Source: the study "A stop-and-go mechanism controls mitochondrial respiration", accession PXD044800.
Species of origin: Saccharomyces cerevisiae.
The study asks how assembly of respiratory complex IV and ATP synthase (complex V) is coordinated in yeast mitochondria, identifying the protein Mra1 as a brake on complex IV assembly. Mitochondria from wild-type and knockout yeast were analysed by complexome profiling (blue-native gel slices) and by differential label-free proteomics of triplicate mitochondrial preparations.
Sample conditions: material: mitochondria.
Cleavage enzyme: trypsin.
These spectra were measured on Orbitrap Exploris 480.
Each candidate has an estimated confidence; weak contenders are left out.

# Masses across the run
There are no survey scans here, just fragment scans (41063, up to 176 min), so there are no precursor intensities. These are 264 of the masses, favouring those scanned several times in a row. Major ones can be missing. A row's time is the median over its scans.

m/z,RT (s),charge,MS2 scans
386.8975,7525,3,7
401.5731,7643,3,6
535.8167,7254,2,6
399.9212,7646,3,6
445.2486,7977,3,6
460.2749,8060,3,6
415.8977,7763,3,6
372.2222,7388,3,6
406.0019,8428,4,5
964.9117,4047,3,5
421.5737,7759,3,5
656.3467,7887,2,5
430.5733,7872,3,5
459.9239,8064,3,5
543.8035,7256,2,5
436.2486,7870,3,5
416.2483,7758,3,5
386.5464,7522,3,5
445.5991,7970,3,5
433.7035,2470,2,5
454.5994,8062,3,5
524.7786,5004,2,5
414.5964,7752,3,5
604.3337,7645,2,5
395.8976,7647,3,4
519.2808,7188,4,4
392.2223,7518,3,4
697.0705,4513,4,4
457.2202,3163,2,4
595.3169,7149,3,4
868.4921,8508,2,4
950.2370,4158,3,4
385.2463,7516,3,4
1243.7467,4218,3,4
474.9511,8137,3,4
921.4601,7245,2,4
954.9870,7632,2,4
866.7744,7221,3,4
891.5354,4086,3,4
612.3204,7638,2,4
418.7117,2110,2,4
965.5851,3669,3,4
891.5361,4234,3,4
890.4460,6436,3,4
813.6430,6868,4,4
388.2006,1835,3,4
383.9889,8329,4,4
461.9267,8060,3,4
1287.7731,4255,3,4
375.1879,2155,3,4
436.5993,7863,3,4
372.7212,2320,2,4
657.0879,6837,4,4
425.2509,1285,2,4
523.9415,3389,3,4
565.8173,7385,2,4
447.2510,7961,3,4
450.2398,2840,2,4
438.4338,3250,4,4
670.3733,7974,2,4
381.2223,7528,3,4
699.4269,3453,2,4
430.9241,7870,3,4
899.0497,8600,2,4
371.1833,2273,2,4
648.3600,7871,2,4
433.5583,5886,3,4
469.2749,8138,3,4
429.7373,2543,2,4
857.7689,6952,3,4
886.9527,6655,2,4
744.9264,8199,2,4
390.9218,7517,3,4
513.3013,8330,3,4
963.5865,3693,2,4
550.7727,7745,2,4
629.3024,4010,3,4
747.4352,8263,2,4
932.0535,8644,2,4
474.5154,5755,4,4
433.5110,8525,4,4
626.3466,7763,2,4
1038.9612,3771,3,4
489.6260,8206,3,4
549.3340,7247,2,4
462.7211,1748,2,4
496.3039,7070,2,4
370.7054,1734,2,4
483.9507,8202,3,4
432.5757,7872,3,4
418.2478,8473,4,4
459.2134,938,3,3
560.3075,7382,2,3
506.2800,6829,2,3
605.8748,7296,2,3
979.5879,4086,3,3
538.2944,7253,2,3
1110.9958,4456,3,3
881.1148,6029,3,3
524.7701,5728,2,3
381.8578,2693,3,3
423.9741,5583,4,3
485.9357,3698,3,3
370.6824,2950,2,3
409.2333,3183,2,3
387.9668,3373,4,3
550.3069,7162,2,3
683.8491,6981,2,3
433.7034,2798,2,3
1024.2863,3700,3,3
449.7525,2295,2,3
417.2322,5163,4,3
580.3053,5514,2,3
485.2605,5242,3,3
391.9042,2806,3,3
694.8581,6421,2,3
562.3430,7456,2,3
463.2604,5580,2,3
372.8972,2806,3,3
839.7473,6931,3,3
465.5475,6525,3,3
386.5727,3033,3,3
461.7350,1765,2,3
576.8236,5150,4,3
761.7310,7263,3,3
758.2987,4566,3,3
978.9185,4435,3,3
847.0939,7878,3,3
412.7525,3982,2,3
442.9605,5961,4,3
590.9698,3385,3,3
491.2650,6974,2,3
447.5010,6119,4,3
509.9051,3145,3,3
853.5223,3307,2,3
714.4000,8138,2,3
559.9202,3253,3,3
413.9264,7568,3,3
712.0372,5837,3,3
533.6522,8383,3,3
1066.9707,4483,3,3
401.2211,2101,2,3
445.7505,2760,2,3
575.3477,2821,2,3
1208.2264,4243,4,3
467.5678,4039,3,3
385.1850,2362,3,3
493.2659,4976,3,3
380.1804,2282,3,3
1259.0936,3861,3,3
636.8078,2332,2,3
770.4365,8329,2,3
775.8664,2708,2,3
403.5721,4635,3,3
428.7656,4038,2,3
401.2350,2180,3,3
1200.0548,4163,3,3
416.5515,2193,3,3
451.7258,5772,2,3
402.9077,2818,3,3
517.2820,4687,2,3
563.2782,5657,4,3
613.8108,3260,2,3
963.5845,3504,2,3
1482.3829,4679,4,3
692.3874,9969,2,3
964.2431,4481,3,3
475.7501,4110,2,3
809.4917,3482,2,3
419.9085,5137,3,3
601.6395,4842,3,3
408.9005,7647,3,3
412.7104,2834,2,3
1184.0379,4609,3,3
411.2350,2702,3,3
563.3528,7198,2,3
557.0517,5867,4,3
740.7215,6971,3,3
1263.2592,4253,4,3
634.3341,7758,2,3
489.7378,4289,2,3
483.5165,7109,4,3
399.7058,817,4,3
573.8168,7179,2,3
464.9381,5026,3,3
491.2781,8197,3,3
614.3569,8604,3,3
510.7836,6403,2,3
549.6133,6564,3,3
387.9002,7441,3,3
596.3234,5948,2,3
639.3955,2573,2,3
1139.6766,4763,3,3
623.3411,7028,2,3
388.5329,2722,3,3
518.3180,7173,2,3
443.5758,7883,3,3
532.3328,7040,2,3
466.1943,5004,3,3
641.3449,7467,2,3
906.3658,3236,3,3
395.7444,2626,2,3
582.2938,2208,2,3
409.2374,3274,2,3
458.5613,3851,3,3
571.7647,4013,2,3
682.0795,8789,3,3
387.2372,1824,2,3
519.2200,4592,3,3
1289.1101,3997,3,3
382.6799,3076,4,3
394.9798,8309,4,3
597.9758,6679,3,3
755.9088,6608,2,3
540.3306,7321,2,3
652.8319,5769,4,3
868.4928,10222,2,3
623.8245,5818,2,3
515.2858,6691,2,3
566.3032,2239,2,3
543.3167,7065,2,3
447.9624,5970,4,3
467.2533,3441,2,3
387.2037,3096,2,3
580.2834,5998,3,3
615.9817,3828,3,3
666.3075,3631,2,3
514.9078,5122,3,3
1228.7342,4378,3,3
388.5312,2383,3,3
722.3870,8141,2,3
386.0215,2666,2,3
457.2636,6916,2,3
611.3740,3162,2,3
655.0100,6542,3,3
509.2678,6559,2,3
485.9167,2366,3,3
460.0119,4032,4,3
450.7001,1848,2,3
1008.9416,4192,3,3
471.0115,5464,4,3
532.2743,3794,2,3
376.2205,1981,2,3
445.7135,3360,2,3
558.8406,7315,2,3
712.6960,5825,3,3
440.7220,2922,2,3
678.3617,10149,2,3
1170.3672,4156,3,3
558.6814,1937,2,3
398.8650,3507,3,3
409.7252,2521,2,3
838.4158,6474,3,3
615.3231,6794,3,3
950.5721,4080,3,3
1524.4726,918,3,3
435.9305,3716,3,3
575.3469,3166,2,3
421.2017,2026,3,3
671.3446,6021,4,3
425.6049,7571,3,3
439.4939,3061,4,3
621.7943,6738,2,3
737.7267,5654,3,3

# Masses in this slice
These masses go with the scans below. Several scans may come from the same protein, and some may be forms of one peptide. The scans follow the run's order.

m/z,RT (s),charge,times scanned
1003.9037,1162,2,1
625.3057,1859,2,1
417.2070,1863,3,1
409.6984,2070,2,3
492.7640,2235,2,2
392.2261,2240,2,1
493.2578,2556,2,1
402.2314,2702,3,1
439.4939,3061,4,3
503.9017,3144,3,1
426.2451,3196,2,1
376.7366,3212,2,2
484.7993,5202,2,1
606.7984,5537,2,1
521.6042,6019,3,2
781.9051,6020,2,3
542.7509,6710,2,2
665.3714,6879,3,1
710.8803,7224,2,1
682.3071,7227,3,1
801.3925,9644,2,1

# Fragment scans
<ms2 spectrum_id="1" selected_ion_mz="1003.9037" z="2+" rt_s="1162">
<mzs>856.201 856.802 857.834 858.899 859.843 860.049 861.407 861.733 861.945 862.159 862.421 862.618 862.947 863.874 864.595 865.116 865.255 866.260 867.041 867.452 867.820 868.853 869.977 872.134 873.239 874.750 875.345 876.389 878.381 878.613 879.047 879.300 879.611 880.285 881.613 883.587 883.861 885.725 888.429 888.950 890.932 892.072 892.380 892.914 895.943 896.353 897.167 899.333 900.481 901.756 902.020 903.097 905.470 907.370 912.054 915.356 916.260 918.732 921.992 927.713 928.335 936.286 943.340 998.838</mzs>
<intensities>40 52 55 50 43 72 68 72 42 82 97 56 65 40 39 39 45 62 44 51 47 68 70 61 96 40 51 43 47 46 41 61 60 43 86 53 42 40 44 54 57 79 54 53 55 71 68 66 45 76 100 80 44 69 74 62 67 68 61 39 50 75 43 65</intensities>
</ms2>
Marked peaks: -
First choice: unassigned

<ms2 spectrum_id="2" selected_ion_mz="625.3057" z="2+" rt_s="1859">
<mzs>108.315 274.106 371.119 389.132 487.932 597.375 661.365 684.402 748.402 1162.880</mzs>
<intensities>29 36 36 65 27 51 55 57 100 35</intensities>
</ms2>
Marked peaks:
* 274.11 = b3
* 371.12 = b4-H2O
* 389.13 = b4
* 597.38 = y6-CH4SO
* 661.37 = y6
* 684.40 = y7-CH4SO
* 748.40 = y7
First choice: GDTDISPAAM[Oxidation]KK - very likely, 90%
From: Small ribosomal subunit protein bS1m (MRP51, Q02950)

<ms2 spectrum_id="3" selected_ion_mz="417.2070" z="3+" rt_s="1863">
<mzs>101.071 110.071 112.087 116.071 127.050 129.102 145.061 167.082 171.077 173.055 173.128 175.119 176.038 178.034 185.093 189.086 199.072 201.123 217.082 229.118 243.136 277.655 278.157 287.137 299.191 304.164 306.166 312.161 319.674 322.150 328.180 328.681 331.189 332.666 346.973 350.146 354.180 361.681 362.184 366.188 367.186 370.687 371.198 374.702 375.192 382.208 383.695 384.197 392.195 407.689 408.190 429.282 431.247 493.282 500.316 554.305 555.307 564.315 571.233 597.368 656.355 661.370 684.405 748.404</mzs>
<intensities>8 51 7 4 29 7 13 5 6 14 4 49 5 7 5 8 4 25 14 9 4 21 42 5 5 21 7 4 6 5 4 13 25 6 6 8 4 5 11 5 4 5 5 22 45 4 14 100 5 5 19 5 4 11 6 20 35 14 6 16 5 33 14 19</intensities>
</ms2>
Marked peaks:
* 129.10 = y1-H2O
* 145.06 = a2
* 173.06 = b2
* 299.19 = y6-CH4SO++
* 331.19 = y6++
* 366.19 = y7-NH3++
* 374.70 = y7++
* 429.28 = y4-CH4SO
* 431.25 = y8++
* 493.28 = y4
* 500.32 = y5-CH4SO
* 564.32 = y5
* 571.23 = b6-H2O
* 597.37 = y6-CH4SO
* 661.37 = y6
* 684.41 = y7-CH4SO
* 748.40 = y7
First choice: GDTDISPAAM[Oxidation]KK - near certain, 99%
From: Small ribosomal subunit protein bS1m (MRP51, Q02950)

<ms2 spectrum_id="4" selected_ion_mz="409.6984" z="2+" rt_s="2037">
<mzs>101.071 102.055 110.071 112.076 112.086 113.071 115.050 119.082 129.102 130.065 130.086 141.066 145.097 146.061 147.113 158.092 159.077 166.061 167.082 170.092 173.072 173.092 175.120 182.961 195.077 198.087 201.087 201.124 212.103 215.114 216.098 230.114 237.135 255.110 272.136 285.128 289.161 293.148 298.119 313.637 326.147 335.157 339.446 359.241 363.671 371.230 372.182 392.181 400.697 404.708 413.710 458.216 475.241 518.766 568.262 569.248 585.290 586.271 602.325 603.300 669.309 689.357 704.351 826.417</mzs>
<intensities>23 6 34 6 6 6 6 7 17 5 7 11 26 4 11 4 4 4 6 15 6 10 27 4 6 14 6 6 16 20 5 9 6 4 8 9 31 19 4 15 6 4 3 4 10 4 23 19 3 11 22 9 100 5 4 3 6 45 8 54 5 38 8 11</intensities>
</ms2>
Marked peaks:
* 101.07 = Imm-Q
* 112.09 = Imm-R-NH3
* 115.05 = b2
* 141.07 = internal GT-H2O
* 158.09 = y1-NH3
* 159.08 = internal GT
* 175.12 = y1
* 198.09 = b3-H2O
* 212.10 = internal TQ-H2O
* 216.10 = b3
* 230.11 = internal TQ
* 272.14 = y2-NH3
* 289.16 = y2
* 326.15 = b4-H2O
* 372.18 = y6-H2O++
* 400.70 = prec-H2O++
* 458.22 = y3-NH3
* 475.24 = y3
* 585.29 = y4-H2O
* 586.27 = y4-NH3
* 603.30 = y4
* 704.35 = y5
First choice: GGTQWNR - near certain, 99%
From: Small ribosomal subunit protein bS1m (MRP51, Q02950)

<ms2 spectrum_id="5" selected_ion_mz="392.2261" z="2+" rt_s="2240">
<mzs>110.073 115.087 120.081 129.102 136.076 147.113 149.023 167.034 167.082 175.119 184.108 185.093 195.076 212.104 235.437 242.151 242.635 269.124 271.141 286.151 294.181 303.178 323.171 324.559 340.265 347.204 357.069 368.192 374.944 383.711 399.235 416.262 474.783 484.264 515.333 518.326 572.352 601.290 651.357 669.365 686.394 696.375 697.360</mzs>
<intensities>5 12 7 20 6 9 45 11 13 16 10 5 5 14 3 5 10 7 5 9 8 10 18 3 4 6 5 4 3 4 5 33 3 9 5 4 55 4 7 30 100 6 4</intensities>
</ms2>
Marked peaks:
* 175.12 = y1
* 184.11 = a2
* 195.08 = b2-NH3
* 212.10 = b2
* 242.15 = internal IQ
* 269.12 = b3
* 271.14 = internal NGV
* 286.15 = y2-NH3
* 303.18 = y2
* 368.19 = b4
* 383.71 = prec-NH3++
* 399.24 = y3-NH3
* 416.26 = y3
* 515.33 = y4
* 572.35 = y5
* 669.37 = y6-NH3
* 686.39 = y6
First choice: PNGVIQR - near certain, 99%
From: Small ribosomal subunit protein bS1m (MRP51, Q02950)

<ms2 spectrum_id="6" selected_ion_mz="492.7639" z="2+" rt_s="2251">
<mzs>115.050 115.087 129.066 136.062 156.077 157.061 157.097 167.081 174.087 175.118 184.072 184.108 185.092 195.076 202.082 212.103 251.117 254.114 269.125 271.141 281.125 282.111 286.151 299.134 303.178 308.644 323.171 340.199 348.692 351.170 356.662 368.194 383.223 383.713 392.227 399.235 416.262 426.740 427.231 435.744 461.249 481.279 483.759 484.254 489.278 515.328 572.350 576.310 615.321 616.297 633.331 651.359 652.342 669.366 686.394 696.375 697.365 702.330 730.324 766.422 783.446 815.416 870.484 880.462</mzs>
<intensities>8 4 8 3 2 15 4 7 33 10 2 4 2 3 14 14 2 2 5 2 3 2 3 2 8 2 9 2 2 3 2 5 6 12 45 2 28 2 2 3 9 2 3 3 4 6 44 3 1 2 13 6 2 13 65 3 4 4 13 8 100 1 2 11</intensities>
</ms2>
Relative to scan 5, the neutral mass is about 201.08 Da heavier. Recurring here: that scan's y1, y2, y3, y4, y5 and y6.
Marked peaks:
* 157.10 = internal GV
* 167.08 = internal SP-H2O
* 174.09 = a2
* 175.12 = y1
* 184.07 = b2-H2O
* 184.11 = internal PN-CO
* 185.09 = internal SP
* 202.08 = b2
* 212.10 = internal PN
* 269.13 = internal PNG
* 271.14 = a3
* 281.13 = b3-H2O
* 282.11 = b3-NH3
* 286.15 = y2-NH3
* 299.13 = b3
* 303.18 = y2
* 368.19 = internal PNGV
* 383.71 = y7-NH3++
* 392.23 = y7++
* 399.24 = y3-NH3
* 416.26 = y3
* 426.74 = y8-H2O++
* 427.23 = y8-NH3++
* 435.74 = y8++
* 481.28 = internal PNGVI
* 483.76 = prec-H2O++
* 484.25 = prec-NH3++
* 515.33 = y4
* 572.35 = y5
* 669.37 = y6-NH3
* 686.39 = y6
* 766.42 = y7-NH3
* 783.45 = y7
* 870.48 = y8
First choice: NSPNGVIQR - near certain, 99%
From: Small ribosomal subunit protein bS1m (MRP51, Q02950)

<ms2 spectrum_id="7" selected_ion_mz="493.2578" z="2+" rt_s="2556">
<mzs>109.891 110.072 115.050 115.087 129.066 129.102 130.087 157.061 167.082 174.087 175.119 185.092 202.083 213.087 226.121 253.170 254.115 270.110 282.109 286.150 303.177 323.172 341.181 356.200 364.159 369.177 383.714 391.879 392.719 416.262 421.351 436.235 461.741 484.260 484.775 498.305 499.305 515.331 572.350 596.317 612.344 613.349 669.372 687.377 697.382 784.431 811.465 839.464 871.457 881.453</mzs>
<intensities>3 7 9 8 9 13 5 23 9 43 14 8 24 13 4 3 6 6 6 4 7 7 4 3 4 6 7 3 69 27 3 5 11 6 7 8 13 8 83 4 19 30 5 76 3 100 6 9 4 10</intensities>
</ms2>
Compared with scan 6, this peptide measures about 0.99 Da heavier. The peaks in common include scan 6's b2, y1, y2, y3, y4 and y5. Moved by the same mass, divided by the ion's charge: that scan's y6 to 687.38, y7 to 784.43, y7++ to 392.72, y8 to 871.46, y8++ to 436.24.
Marked peaks:
* 167.08 = internal SP-H2O
* 174.09 = a2
* 175.12 = y1
* 185.09 = internal SP
* 202.08 = b2
* 213.09 = internal PN[Deamidated]
* 270.11 = internal PN[Deamidated]G
* 282.11 = b3-NH3
* 286.15 = y2-NH3
* 303.18 = y2
* 369.18 = internal PN[Deamidated]GV
* 392.72 = y7++
* 416.26 = y3
* 436.24 = y8++
* 498.31 = y4-NH3
* 515.33 = y4
* 572.35 = y5
* 687.38 = y6
* 784.43 = y7
* 871.46 = y8
First choice: NSPN[Deamidated]GVIQR - near certain, 99%
From: Small ribosomal subunit protein bS1m (MRP51, Q02950)

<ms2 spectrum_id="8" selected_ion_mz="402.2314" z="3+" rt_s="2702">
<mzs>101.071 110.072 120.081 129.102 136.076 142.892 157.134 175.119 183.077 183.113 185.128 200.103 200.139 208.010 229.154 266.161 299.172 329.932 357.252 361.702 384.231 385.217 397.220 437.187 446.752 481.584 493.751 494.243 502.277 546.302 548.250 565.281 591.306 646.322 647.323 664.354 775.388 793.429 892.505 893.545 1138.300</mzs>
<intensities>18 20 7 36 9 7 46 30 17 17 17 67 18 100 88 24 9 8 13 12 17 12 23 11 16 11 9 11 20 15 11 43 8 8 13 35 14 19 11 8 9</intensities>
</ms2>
Marked peaks:
* 101.07 = Imm-Q
* 110.07 = Imm-H
* 157.13 = a2
* 185.13 = b2
* 229.15 = y2
* 299.17 = internal AQV
* 357.25 = y3
* 361.70 = y6++
* 397.22 = y7++
* 437.19 = internal ANNH
* 446.75 = y8++
* 502.28 = y9-NH3++
* 546.30 = y10++
* 793.43 = y7
* 892.51 = y8
First choice: IAQVANNHKPL - near certain, 99%
From: Small ribosomal subunit protein bS1m (MRP51, Q02950)

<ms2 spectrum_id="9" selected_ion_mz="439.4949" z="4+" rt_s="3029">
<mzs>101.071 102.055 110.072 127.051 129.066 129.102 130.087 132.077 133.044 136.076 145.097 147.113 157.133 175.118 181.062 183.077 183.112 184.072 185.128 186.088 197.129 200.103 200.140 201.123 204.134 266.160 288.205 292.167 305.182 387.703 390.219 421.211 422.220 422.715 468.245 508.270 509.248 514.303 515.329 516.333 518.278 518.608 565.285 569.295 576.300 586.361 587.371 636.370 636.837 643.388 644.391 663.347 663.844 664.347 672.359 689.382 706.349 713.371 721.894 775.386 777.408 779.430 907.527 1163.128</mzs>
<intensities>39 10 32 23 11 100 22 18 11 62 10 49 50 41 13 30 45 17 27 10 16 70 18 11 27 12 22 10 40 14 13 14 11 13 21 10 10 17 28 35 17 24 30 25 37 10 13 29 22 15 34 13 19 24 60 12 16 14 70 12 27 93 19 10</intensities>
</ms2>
Relative to scan 8, this peptide measures about 550.28 Da heavier. Shared peaks include scan 8's b2. Moved by the same mass, divided by the ion's charge: scan 8's y2 to 779.43 (y7 here), y3 to 907.53 (y8 here), y6++ to 636.84 (y11++ here), y7++ to 672.36 (y12++ here), y8++ to 721.89 (y13++ here).
Marked peaks:
* 101.07 = Imm-Q
* 110.07 = Imm-H
* 129.10 = y1-H2O
* 130.09 = y1-NH3
* 136.08 = Imm-Y
* 147.11 = y1
* 157.13 = a2
* 185.13 = b2
* 186.09 = internal AN
* 200.10 = internal AQ
* 204.13 = y2
* 266.16 = internal HK
* 305.18 = y3
* 390.22 = y7++
* 468.25 = y4
* 569.30 = y5
* 576.30 = internal PLTYT
* 636.84 = y11++
* 663.35 = y12-H2O++
* 663.84 = y12-NH3++
* 664.35 = y12-NH3++ isotope
* 672.36 = y12++
* 721.89 = y13++
* 777.41 = y14-NH3++
* 779.43 = y7
* 907.53 = y8
First choice: IAQVANNHKPLTYTGK - near certain, 99%
From: Small ribosomal subunit protein bS1m (MRP51, Q02950)

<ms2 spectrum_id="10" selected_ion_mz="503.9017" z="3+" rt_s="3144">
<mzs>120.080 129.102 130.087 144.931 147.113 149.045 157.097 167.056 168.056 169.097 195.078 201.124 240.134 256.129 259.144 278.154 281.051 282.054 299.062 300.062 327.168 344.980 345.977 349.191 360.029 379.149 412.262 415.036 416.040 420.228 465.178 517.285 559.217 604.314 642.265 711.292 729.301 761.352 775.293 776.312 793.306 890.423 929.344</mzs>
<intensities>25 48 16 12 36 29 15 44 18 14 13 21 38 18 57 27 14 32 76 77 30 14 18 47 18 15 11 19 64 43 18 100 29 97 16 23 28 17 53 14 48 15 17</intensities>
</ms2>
Marked peaks:
* 129.10 = y1-H2O
* 130.09 = y1-NH3
* 147.11 = y1
* 169.10 = internal PA
* 201.12 = internal IS
* 240.13 = internal PAA
* 256.13 = internal SPA
* 259.14 = y5++
* 278.15 = y2
* 327.17 = internal SPAA
* 349.19 = y3
* 420.23 = y4
* 517.29 = y5
* 559.22 = b5-H2O
* 604.31 = y6
* 775.29 = b7-H2O
* 793.31 = b7
First choice: EM[Oxidation]KGDTDISPAAMK - near certain, 99%
From: Small ribosomal subunit protein bS1m (MRP51, Q02950)

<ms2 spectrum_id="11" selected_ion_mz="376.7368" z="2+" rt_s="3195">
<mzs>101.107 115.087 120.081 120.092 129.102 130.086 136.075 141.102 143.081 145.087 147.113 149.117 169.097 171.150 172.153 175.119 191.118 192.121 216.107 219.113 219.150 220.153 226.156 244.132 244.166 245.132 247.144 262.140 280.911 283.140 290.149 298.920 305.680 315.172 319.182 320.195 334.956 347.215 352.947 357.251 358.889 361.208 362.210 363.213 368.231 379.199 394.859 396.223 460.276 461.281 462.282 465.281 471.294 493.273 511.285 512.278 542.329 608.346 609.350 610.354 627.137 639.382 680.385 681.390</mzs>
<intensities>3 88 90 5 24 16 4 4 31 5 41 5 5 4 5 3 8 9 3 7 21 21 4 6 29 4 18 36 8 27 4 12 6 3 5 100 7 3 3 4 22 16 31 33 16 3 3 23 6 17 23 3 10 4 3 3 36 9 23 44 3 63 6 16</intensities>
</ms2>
Marked peaks:
* 101.11 = Imm-K
* 129.10 = y1-H2O
* 130.09 = y1-NH3
* 147.11 = y1
* 226.16 = y2-H2O
* 244.17 = y2
* 283.14 = internal PAN
* 320.20 = y6++
* 357.25 = y3
* 368.23 = a4
* 379.20 = b4-NH3
* 396.22 = b4
* 471.29 = y4
* 542.33 = y5
* 639.38 = y6
First choice: IPANLPK - near certain, 99%
From: Cytochrome b translational activator protein CBS1, mitochondrial (CBS1, P14066)

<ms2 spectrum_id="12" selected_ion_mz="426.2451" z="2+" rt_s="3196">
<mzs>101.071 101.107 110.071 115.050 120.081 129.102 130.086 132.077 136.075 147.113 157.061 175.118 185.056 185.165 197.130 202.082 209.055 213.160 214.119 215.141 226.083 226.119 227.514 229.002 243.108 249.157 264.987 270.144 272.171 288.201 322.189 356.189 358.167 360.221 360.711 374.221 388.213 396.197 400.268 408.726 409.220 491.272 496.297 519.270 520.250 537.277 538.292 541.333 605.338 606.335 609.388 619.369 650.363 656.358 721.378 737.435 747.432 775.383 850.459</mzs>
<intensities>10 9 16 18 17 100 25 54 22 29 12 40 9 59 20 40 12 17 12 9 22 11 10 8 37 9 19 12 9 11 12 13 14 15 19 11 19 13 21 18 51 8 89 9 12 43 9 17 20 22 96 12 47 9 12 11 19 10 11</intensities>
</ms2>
Marked peaks:
* 101.07 = Imm-Q
* 110.07 = Imm-H
* 175.12 = y1
* 226.08 = b2-NH3
* 243.11 = b2
* 288.20 = y2
* 322.19 = internal LAH
* 356.19 = b3
* 360.71 = y6-NH3++
* 409.22 = b4-H2O
* 496.30 = y4
* 609.39 = y5
* 737.44 = y6
First choice: NQLAHLR - very likely, 95%
From: Cytochrome b translational activator protein CBS1, mitochondrial (CBS1, P14066)

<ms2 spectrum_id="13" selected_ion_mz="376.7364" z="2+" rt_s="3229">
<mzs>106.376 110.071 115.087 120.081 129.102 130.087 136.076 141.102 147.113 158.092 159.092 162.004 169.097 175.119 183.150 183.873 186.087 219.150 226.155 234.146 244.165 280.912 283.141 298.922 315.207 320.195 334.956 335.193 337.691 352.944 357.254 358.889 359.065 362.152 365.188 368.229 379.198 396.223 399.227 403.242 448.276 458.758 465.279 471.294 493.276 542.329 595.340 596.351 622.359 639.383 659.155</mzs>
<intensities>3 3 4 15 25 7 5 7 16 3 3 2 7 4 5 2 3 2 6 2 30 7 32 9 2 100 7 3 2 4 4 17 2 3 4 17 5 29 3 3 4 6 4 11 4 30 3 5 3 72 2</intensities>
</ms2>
Same precursor as scan 11. The peaks in common include scan 11's b4, y1, y2, y4, y5, y6 and y6++.
Marked peaks:
* 129.10 = y1-H2O
* 130.09 = y1-NH3
* 141.10 = internal PA-CO
* 147.11 = y1
* 158.09 = internal AN-CO
* 169.10 = internal PA
* 183.15 = a2
* 186.09 = internal AN
* 226.16 = y2-H2O
* 244.17 = y2
* 283.14 = internal PAN
* 320.20 = y6++
* 368.23 = a4
* 379.20 = b4-NH3
* 396.22 = b4
* 471.29 = y4
* 493.28 = internal PANLP
* 542.33 = y5
* 622.36 = y6-NH3
* 639.38 = y6
First choice: IPANLPK - near certain, 99%
From: Cytochrome b translational activator protein CBS1, mitochondrial (CBS1, P14066)

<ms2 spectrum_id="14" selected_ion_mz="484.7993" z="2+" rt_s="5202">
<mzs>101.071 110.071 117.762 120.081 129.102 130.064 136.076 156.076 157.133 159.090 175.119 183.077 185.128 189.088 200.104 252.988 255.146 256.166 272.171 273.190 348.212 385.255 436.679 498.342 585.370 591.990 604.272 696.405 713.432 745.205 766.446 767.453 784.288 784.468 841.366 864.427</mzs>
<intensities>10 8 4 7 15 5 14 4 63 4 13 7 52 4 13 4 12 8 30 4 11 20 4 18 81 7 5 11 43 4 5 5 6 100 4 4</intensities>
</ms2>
Marked peaks:
* 101.07 = Imm-Q
* 157.13 = a2
* 175.12 = y1
* 185.13 = b2
* 200.10 = internal AQ
* 255.15 = y2-NH3
* 256.17 = b3
* 272.17 = y2
* 348.21 = y6-H2O++
* 385.26 = y3
* 498.34 = y4
* 585.37 = y5
* 696.41 = y6-NH3
* 713.43 = y6
* 784.47 = y7
First choice: ALAQSLIPR - near certain, 99%
From: Mitochondrial GTP/GDP carrier protein 1 (GGC1, P38988)

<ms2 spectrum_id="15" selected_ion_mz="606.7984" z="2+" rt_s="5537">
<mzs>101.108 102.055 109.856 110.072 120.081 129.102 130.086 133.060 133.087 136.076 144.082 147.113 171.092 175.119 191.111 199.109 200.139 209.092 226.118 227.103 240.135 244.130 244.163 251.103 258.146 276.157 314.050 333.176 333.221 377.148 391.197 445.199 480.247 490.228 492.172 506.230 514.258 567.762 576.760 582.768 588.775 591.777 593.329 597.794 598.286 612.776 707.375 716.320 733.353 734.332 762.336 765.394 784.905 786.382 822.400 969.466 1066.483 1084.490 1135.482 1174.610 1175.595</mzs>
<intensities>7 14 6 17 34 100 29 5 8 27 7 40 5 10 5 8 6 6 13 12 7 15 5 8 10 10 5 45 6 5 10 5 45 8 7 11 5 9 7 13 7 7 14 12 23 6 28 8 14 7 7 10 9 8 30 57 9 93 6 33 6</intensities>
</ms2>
Marked peaks:
* 101.11 = a1
* 102.06 = Imm-E
* 120.08 = Imm-F
* 129.10 = y1-H2O
* 130.09 = y1-NH3
* 147.11 = y1
* 226.12 = b2-H2O
* 227.10 = b2-NH3
* 244.13 = b2
* 258.15 = y2-H2O
* 276.16 = y2
* 333.18 = y3
* 377.15 = internal FDN
* 391.20 = b3
* 480.25 = y4
* 490.23 = internal FDNL
* 492.17 = internal DFDN
* 506.23 = b4
* 593.33 = y5
* 597.79 = prec-H2O++
* 598.29 = prec-NH3++
* 707.38 = y6
* 716.32 = b6-NH3
* 733.35 = b6
* 822.40 = y7
* 969.47 = y8
* 1066.48 = b9
* 1084.49 = y9
First choice: KDFDNLFGEK - near certain, 99%
From: Mitochondrial GTP/GDP carrier protein 1 (GGC1, P38988)

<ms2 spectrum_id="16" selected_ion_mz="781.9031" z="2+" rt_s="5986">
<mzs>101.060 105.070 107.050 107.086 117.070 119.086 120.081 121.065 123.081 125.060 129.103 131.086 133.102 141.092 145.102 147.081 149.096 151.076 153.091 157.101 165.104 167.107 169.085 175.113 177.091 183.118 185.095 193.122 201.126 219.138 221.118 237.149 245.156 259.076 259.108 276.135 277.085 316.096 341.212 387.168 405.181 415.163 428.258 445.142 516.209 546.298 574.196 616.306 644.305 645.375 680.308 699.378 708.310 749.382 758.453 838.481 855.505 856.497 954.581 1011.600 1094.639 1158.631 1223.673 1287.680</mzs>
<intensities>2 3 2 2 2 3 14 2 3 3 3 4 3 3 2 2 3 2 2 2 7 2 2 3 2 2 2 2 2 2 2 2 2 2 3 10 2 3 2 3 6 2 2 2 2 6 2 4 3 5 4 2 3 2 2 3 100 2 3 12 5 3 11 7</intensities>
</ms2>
Marked peaks:
* 120.08 = Imm-F
* 259.08 = internal EM[Oxidation]-H2O
* 259.11 = b2-NH3
* 276.14 = b2
* 277.09 = internal EM[Oxidation]
* 387.17 = b3-H2O
* 405.18 = b3
* 428.26 = y8++
* 546.30 = y5
* 644.31 = b6-CH4SO
* 645.38 = y6
* 680.31 = a6
* 708.31 = b6
* 758.45 = y7
* 838.48 = y8-NH3
* 855.51 = y8
* 954.58 = y9
* 1011.60 = y10
* 1094.64 = y11-CH4SO
* 1158.63 = y11
* 1223.67 = y12-CH4SO
* 1287.68 = y12
First choice: FQEM[Oxidation]GVPIVSNIGR - near certain, 99%
From: Small ribosomal subunit protein bS1m (MRP51, Q02950)

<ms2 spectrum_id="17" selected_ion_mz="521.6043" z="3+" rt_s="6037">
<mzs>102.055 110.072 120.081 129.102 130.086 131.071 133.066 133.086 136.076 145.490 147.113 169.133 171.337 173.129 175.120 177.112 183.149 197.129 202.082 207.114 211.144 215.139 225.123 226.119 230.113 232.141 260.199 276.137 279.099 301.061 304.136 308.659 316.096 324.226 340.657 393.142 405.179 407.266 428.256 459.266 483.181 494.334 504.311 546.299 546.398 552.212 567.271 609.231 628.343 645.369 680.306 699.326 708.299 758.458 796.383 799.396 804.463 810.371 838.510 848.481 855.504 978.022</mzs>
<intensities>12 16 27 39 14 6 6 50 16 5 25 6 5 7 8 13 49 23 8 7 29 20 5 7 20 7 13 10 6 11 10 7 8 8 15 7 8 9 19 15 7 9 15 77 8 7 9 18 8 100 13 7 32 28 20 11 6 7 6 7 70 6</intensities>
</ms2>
The same neutral mass as scan 16, at another charge. Shared peaks include that scan's b2, b3, b6, y5, y6, y7, y8 and y8++.
Marked peaks:
* 102.06 = Imm-E
* 120.08 = Imm-F
* 169.13 = internal VP-CO
* 175.12 = y1
* 197.13 = internal VP
* 202.08 = internal SN
* 232.14 = y2
* 276.14 = b2
* 405.18 = b3
* 428.26 = y8++
* 459.27 = y4
* 546.30 = y5
* 552.21 = b4
* 609.23 = b5
* 628.34 = y6-NH3
* 645.37 = y6
* 680.31 = a6
* 708.30 = b6
* 758.46 = y7
* 855.50 = y8
First choice: FQEM[Oxidation]GVPIVSNIGR - near certain, 99%
From: Small ribosomal subunit protein bS1m (MRP51, Q02950)
Likely interfering peptide: IPLLGPTLEDHTPPEDKPN (4+, m/z 521.52): b2 211.14, y2 230.11, b3 324.23, b5 494.33, y6 699.33, y7 796.38

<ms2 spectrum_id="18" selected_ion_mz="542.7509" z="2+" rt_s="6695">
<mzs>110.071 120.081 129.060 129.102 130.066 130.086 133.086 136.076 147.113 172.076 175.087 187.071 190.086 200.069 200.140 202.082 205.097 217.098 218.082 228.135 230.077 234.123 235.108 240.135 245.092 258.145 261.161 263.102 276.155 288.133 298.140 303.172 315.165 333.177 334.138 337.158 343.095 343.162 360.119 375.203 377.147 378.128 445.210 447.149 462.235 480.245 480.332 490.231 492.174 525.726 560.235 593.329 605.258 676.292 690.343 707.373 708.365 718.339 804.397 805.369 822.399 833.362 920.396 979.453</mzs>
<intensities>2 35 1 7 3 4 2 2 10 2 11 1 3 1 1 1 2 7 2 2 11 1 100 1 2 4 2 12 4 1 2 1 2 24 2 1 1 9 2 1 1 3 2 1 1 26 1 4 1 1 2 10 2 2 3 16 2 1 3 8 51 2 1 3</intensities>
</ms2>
Compared with scan 15, this peptide measures about 128.10 Da lighter. The peaks in common include that scan's y1, y2, y3, y4, y5, y6 and y7. Shifted by that mass: scan 15's b3 to 263.10 (b2 here), b4 to 378.13 (b3 here), b6 to 605.26 (b5 here).
Marked peaks:
* 120.08 = Imm-F
* 129.10 = y1-H2O
* 130.09 = y1-NH3
* 147.11 = y1
* 187.07 = internal GE
* 200.14 = internal NL-CO
* 202.08 = internal DN-CO
* 205.10 = internal FG
* 228.14 = internal NL
* 230.08 = internal DN
* 235.11 = a2
* 245.09 = b2-H2O
* 258.15 = y2-H2O
* 261.16 = internal LF
* 263.10 = b2
* 276.16 = y2
* 315.17 = y3-H2O
* 333.18 = y3
* 334.14 = internal FGE
* 343.16 = internal DNL
* 360.12 = b3-H2O
* 375.20 = internal NLF
* 377.15 = internal FDN
* 378.13 = b3
* 462.24 = y4-H2O
* 480.25 = y4
* 490.23 = internal FDNL
* 492.17 = b4
* 593.33 = y5
* 605.26 = b5
* 690.34 = y6-NH3
* 707.37 = y6
* 805.37 = y7-NH3
* 822.40 = y7
First choice: DFDNLFGEK - near certain, 99%
From: Mitochondrial GTP/GDP carrier protein 1 (GGC1, P38988)

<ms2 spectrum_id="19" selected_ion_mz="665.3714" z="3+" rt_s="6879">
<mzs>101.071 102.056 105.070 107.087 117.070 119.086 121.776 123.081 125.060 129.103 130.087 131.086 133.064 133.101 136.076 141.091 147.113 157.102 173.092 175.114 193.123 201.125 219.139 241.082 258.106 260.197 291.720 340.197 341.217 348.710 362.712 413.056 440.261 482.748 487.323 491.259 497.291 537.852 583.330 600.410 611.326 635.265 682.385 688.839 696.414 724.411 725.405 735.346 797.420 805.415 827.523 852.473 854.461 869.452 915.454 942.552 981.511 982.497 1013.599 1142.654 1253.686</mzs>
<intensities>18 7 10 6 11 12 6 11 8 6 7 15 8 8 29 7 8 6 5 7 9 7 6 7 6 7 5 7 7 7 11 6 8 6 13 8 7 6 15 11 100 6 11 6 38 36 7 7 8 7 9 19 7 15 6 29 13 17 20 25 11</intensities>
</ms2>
Marked peaks:
* 101.07 = Imm-Q
* 102.06 = Imm-E
* 129.10 = y1-H2O
* 130.09 = y1-NH3
* 147.11 = y1
* 258.11 = internal QE
* 260.20 = y2
* 341.22 = internal NLL
* 362.71 = b7++
* 440.26 = b4
* 482.75 = b9-NH3++
* 487.32 = y4
* 491.26 = b9++
* 583.33 = a6
* 600.41 = y5
* 611.33 = b6
* 696.41 = a7
* 724.41 = b7
* 852.47 = b8
* 942.55 = y8
* 981.51 = b9
* 1013.60 = y9
* 1142.65 = y10
* 1253.69 = y11-NH3
First choice: RPSVGNIQEAN[Deamidated]NLLNIIK - likely, 80% / RPSVGNIQEANN[Deamidated]LLNIIK - long shot, 20%
The fragments leave the site open.
From: Small ribosomal subunit protein bS1m (MRP51, Q02950)

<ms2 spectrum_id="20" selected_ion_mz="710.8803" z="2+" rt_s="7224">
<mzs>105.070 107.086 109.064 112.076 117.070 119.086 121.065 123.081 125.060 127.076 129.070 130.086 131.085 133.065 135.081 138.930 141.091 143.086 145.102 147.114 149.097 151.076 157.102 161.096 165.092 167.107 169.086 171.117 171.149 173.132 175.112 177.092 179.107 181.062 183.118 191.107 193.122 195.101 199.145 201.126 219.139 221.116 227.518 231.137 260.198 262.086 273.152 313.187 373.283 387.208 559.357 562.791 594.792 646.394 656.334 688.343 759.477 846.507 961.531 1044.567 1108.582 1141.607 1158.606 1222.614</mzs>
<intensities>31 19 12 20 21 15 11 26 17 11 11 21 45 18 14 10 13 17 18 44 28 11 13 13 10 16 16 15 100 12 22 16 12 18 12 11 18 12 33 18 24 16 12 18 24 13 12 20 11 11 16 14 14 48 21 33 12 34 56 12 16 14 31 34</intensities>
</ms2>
Marked peaks:
* 130.09 = y1-NH3
* 147.11 = y1
* 171.15 = a2
* 199.15 = b2
* 260.20 = y2
* 313.19 = b3
* 373.28 = y3
* 559.36 = y4
* 646.39 = y5
* 759.48 = y6
* 846.51 = y7
* 961.53 = y8
* 1108.58 = y9
* 1222.61 = y10
First choice: VVNM[Oxidation]DSISWLIK - near certain, 99%
From: Cytochrome b translational activator protein CBS1, mitochondrial (CBS1, P14066)

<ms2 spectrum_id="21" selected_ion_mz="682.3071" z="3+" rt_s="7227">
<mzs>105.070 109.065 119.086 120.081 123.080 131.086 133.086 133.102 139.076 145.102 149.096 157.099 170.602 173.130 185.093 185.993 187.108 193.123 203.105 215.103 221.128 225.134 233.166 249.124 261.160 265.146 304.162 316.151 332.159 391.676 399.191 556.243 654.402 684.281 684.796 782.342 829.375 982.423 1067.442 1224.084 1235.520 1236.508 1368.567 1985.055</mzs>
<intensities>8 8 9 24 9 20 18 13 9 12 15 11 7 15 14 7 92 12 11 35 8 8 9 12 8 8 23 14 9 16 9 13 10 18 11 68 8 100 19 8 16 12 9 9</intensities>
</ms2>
Marked peaks: -
First choice: no peptide assigned

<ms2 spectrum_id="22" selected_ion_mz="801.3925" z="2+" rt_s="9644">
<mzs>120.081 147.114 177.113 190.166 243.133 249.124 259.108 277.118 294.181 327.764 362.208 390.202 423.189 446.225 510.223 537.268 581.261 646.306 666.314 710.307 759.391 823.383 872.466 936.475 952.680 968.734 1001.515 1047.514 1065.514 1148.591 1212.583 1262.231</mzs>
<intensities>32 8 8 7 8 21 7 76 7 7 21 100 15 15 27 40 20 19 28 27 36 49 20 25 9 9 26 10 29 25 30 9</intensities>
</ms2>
Marked peaks:
* 120.08 = Imm-F
* 147.11 = y1
* 243.13 = internal EI
* 249.12 = a2
* 259.11 = b2-H2O
* 277.12 = b2
* 362.21 = a3
* 390.20 = b3
* 423.19 = y3
* 446.23 = y4-CH4SO
* 510.22 = y4
* 537.27 = b4
* 581.26 = y5
* 646.31 = y6-CH4SO
* 666.31 = b5
* 710.31 = y6
* 759.39 = y7-CH4SO
* 823.38 = y7
* 936.48 = y8
* 1001.52 = y9-CH4SO
* 1047.51 = y9-H2O
* 1065.51 = y9
* 1148.59 = y10-CH4SO
* 1212.58 = y10
First choice: [Formyl]-TFLFEILEASM[Oxidation]EK - very likely, 90%
From: Small ribosomal subunit protein bS1m (MRP51, Q02950)

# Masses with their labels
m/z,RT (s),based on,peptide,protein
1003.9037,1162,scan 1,unlabelled,-
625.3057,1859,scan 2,GDTDISPAAM[Oxidation]KK,MRP51
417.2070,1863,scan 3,GDTDISPAAM[Oxidation]KK,MRP51
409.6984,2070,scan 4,GGTQWNR,MRP51
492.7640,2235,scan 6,NSPNGVIQR,MRP51
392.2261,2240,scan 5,PNGVIQR,MRP51
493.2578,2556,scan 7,NSPN[Deamidated]GVIQR,MRP51
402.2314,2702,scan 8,IAQVANNHKPL,MRP51
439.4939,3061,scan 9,IAQVANNHKPLTYTGK,MRP51
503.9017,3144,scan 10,EM[Oxidation]KGDTDISPAAMK,MRP51
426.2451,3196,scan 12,NQLAHLR,CBS1
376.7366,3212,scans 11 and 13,IPANLPK,CBS1
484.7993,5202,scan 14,ALAQSLIPR,GGC1
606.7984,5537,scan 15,KDFDNLFGEK,GGC1
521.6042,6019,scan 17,FQEM[Oxidation]GVPIVSNIGR,MRP51
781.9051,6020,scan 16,FQEM[Oxidation]GVPIVSNIGR,MRP51
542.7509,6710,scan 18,DFDNLFGEK,GGC1
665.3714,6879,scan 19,RPSVGNIQEAN[Deamidated]NLLNIIK (site uncertain),MRP51
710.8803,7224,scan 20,VVNM[Oxidation]DSISWLIK,CBS1
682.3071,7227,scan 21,unlabelled,-
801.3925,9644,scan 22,[Formyl]-TFLFEILEASM[Oxidation]EK,MRP51

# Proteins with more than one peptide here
- Scans 2, 3, 4, 5, 6, 7, 8, 9, 10, 16, 17, 19 and 22: 10 peptides of Small ribosomal subunit protein bS1m (MRP51, Q02950). These scans cover residues 12-27, 81-87, 90-103, 127-141, 216-224, 275-287 and 325-342 of its 344 residues.
- Scans 11, 12, 13 and 20: 3 peptides of Cytochrome b translational activator protein CBS1, mitochondrial (CBS1, P14066). These scans cover residues 140-151 and 157-170 of its 229 residues.
- Scans 14, 15 and 18: 3 peptides of Mitochondrial GTP/GDP carrier protein 1 (GGC1, P38988). These scans cover residues 106-115 and 285-293 of its 300 residues.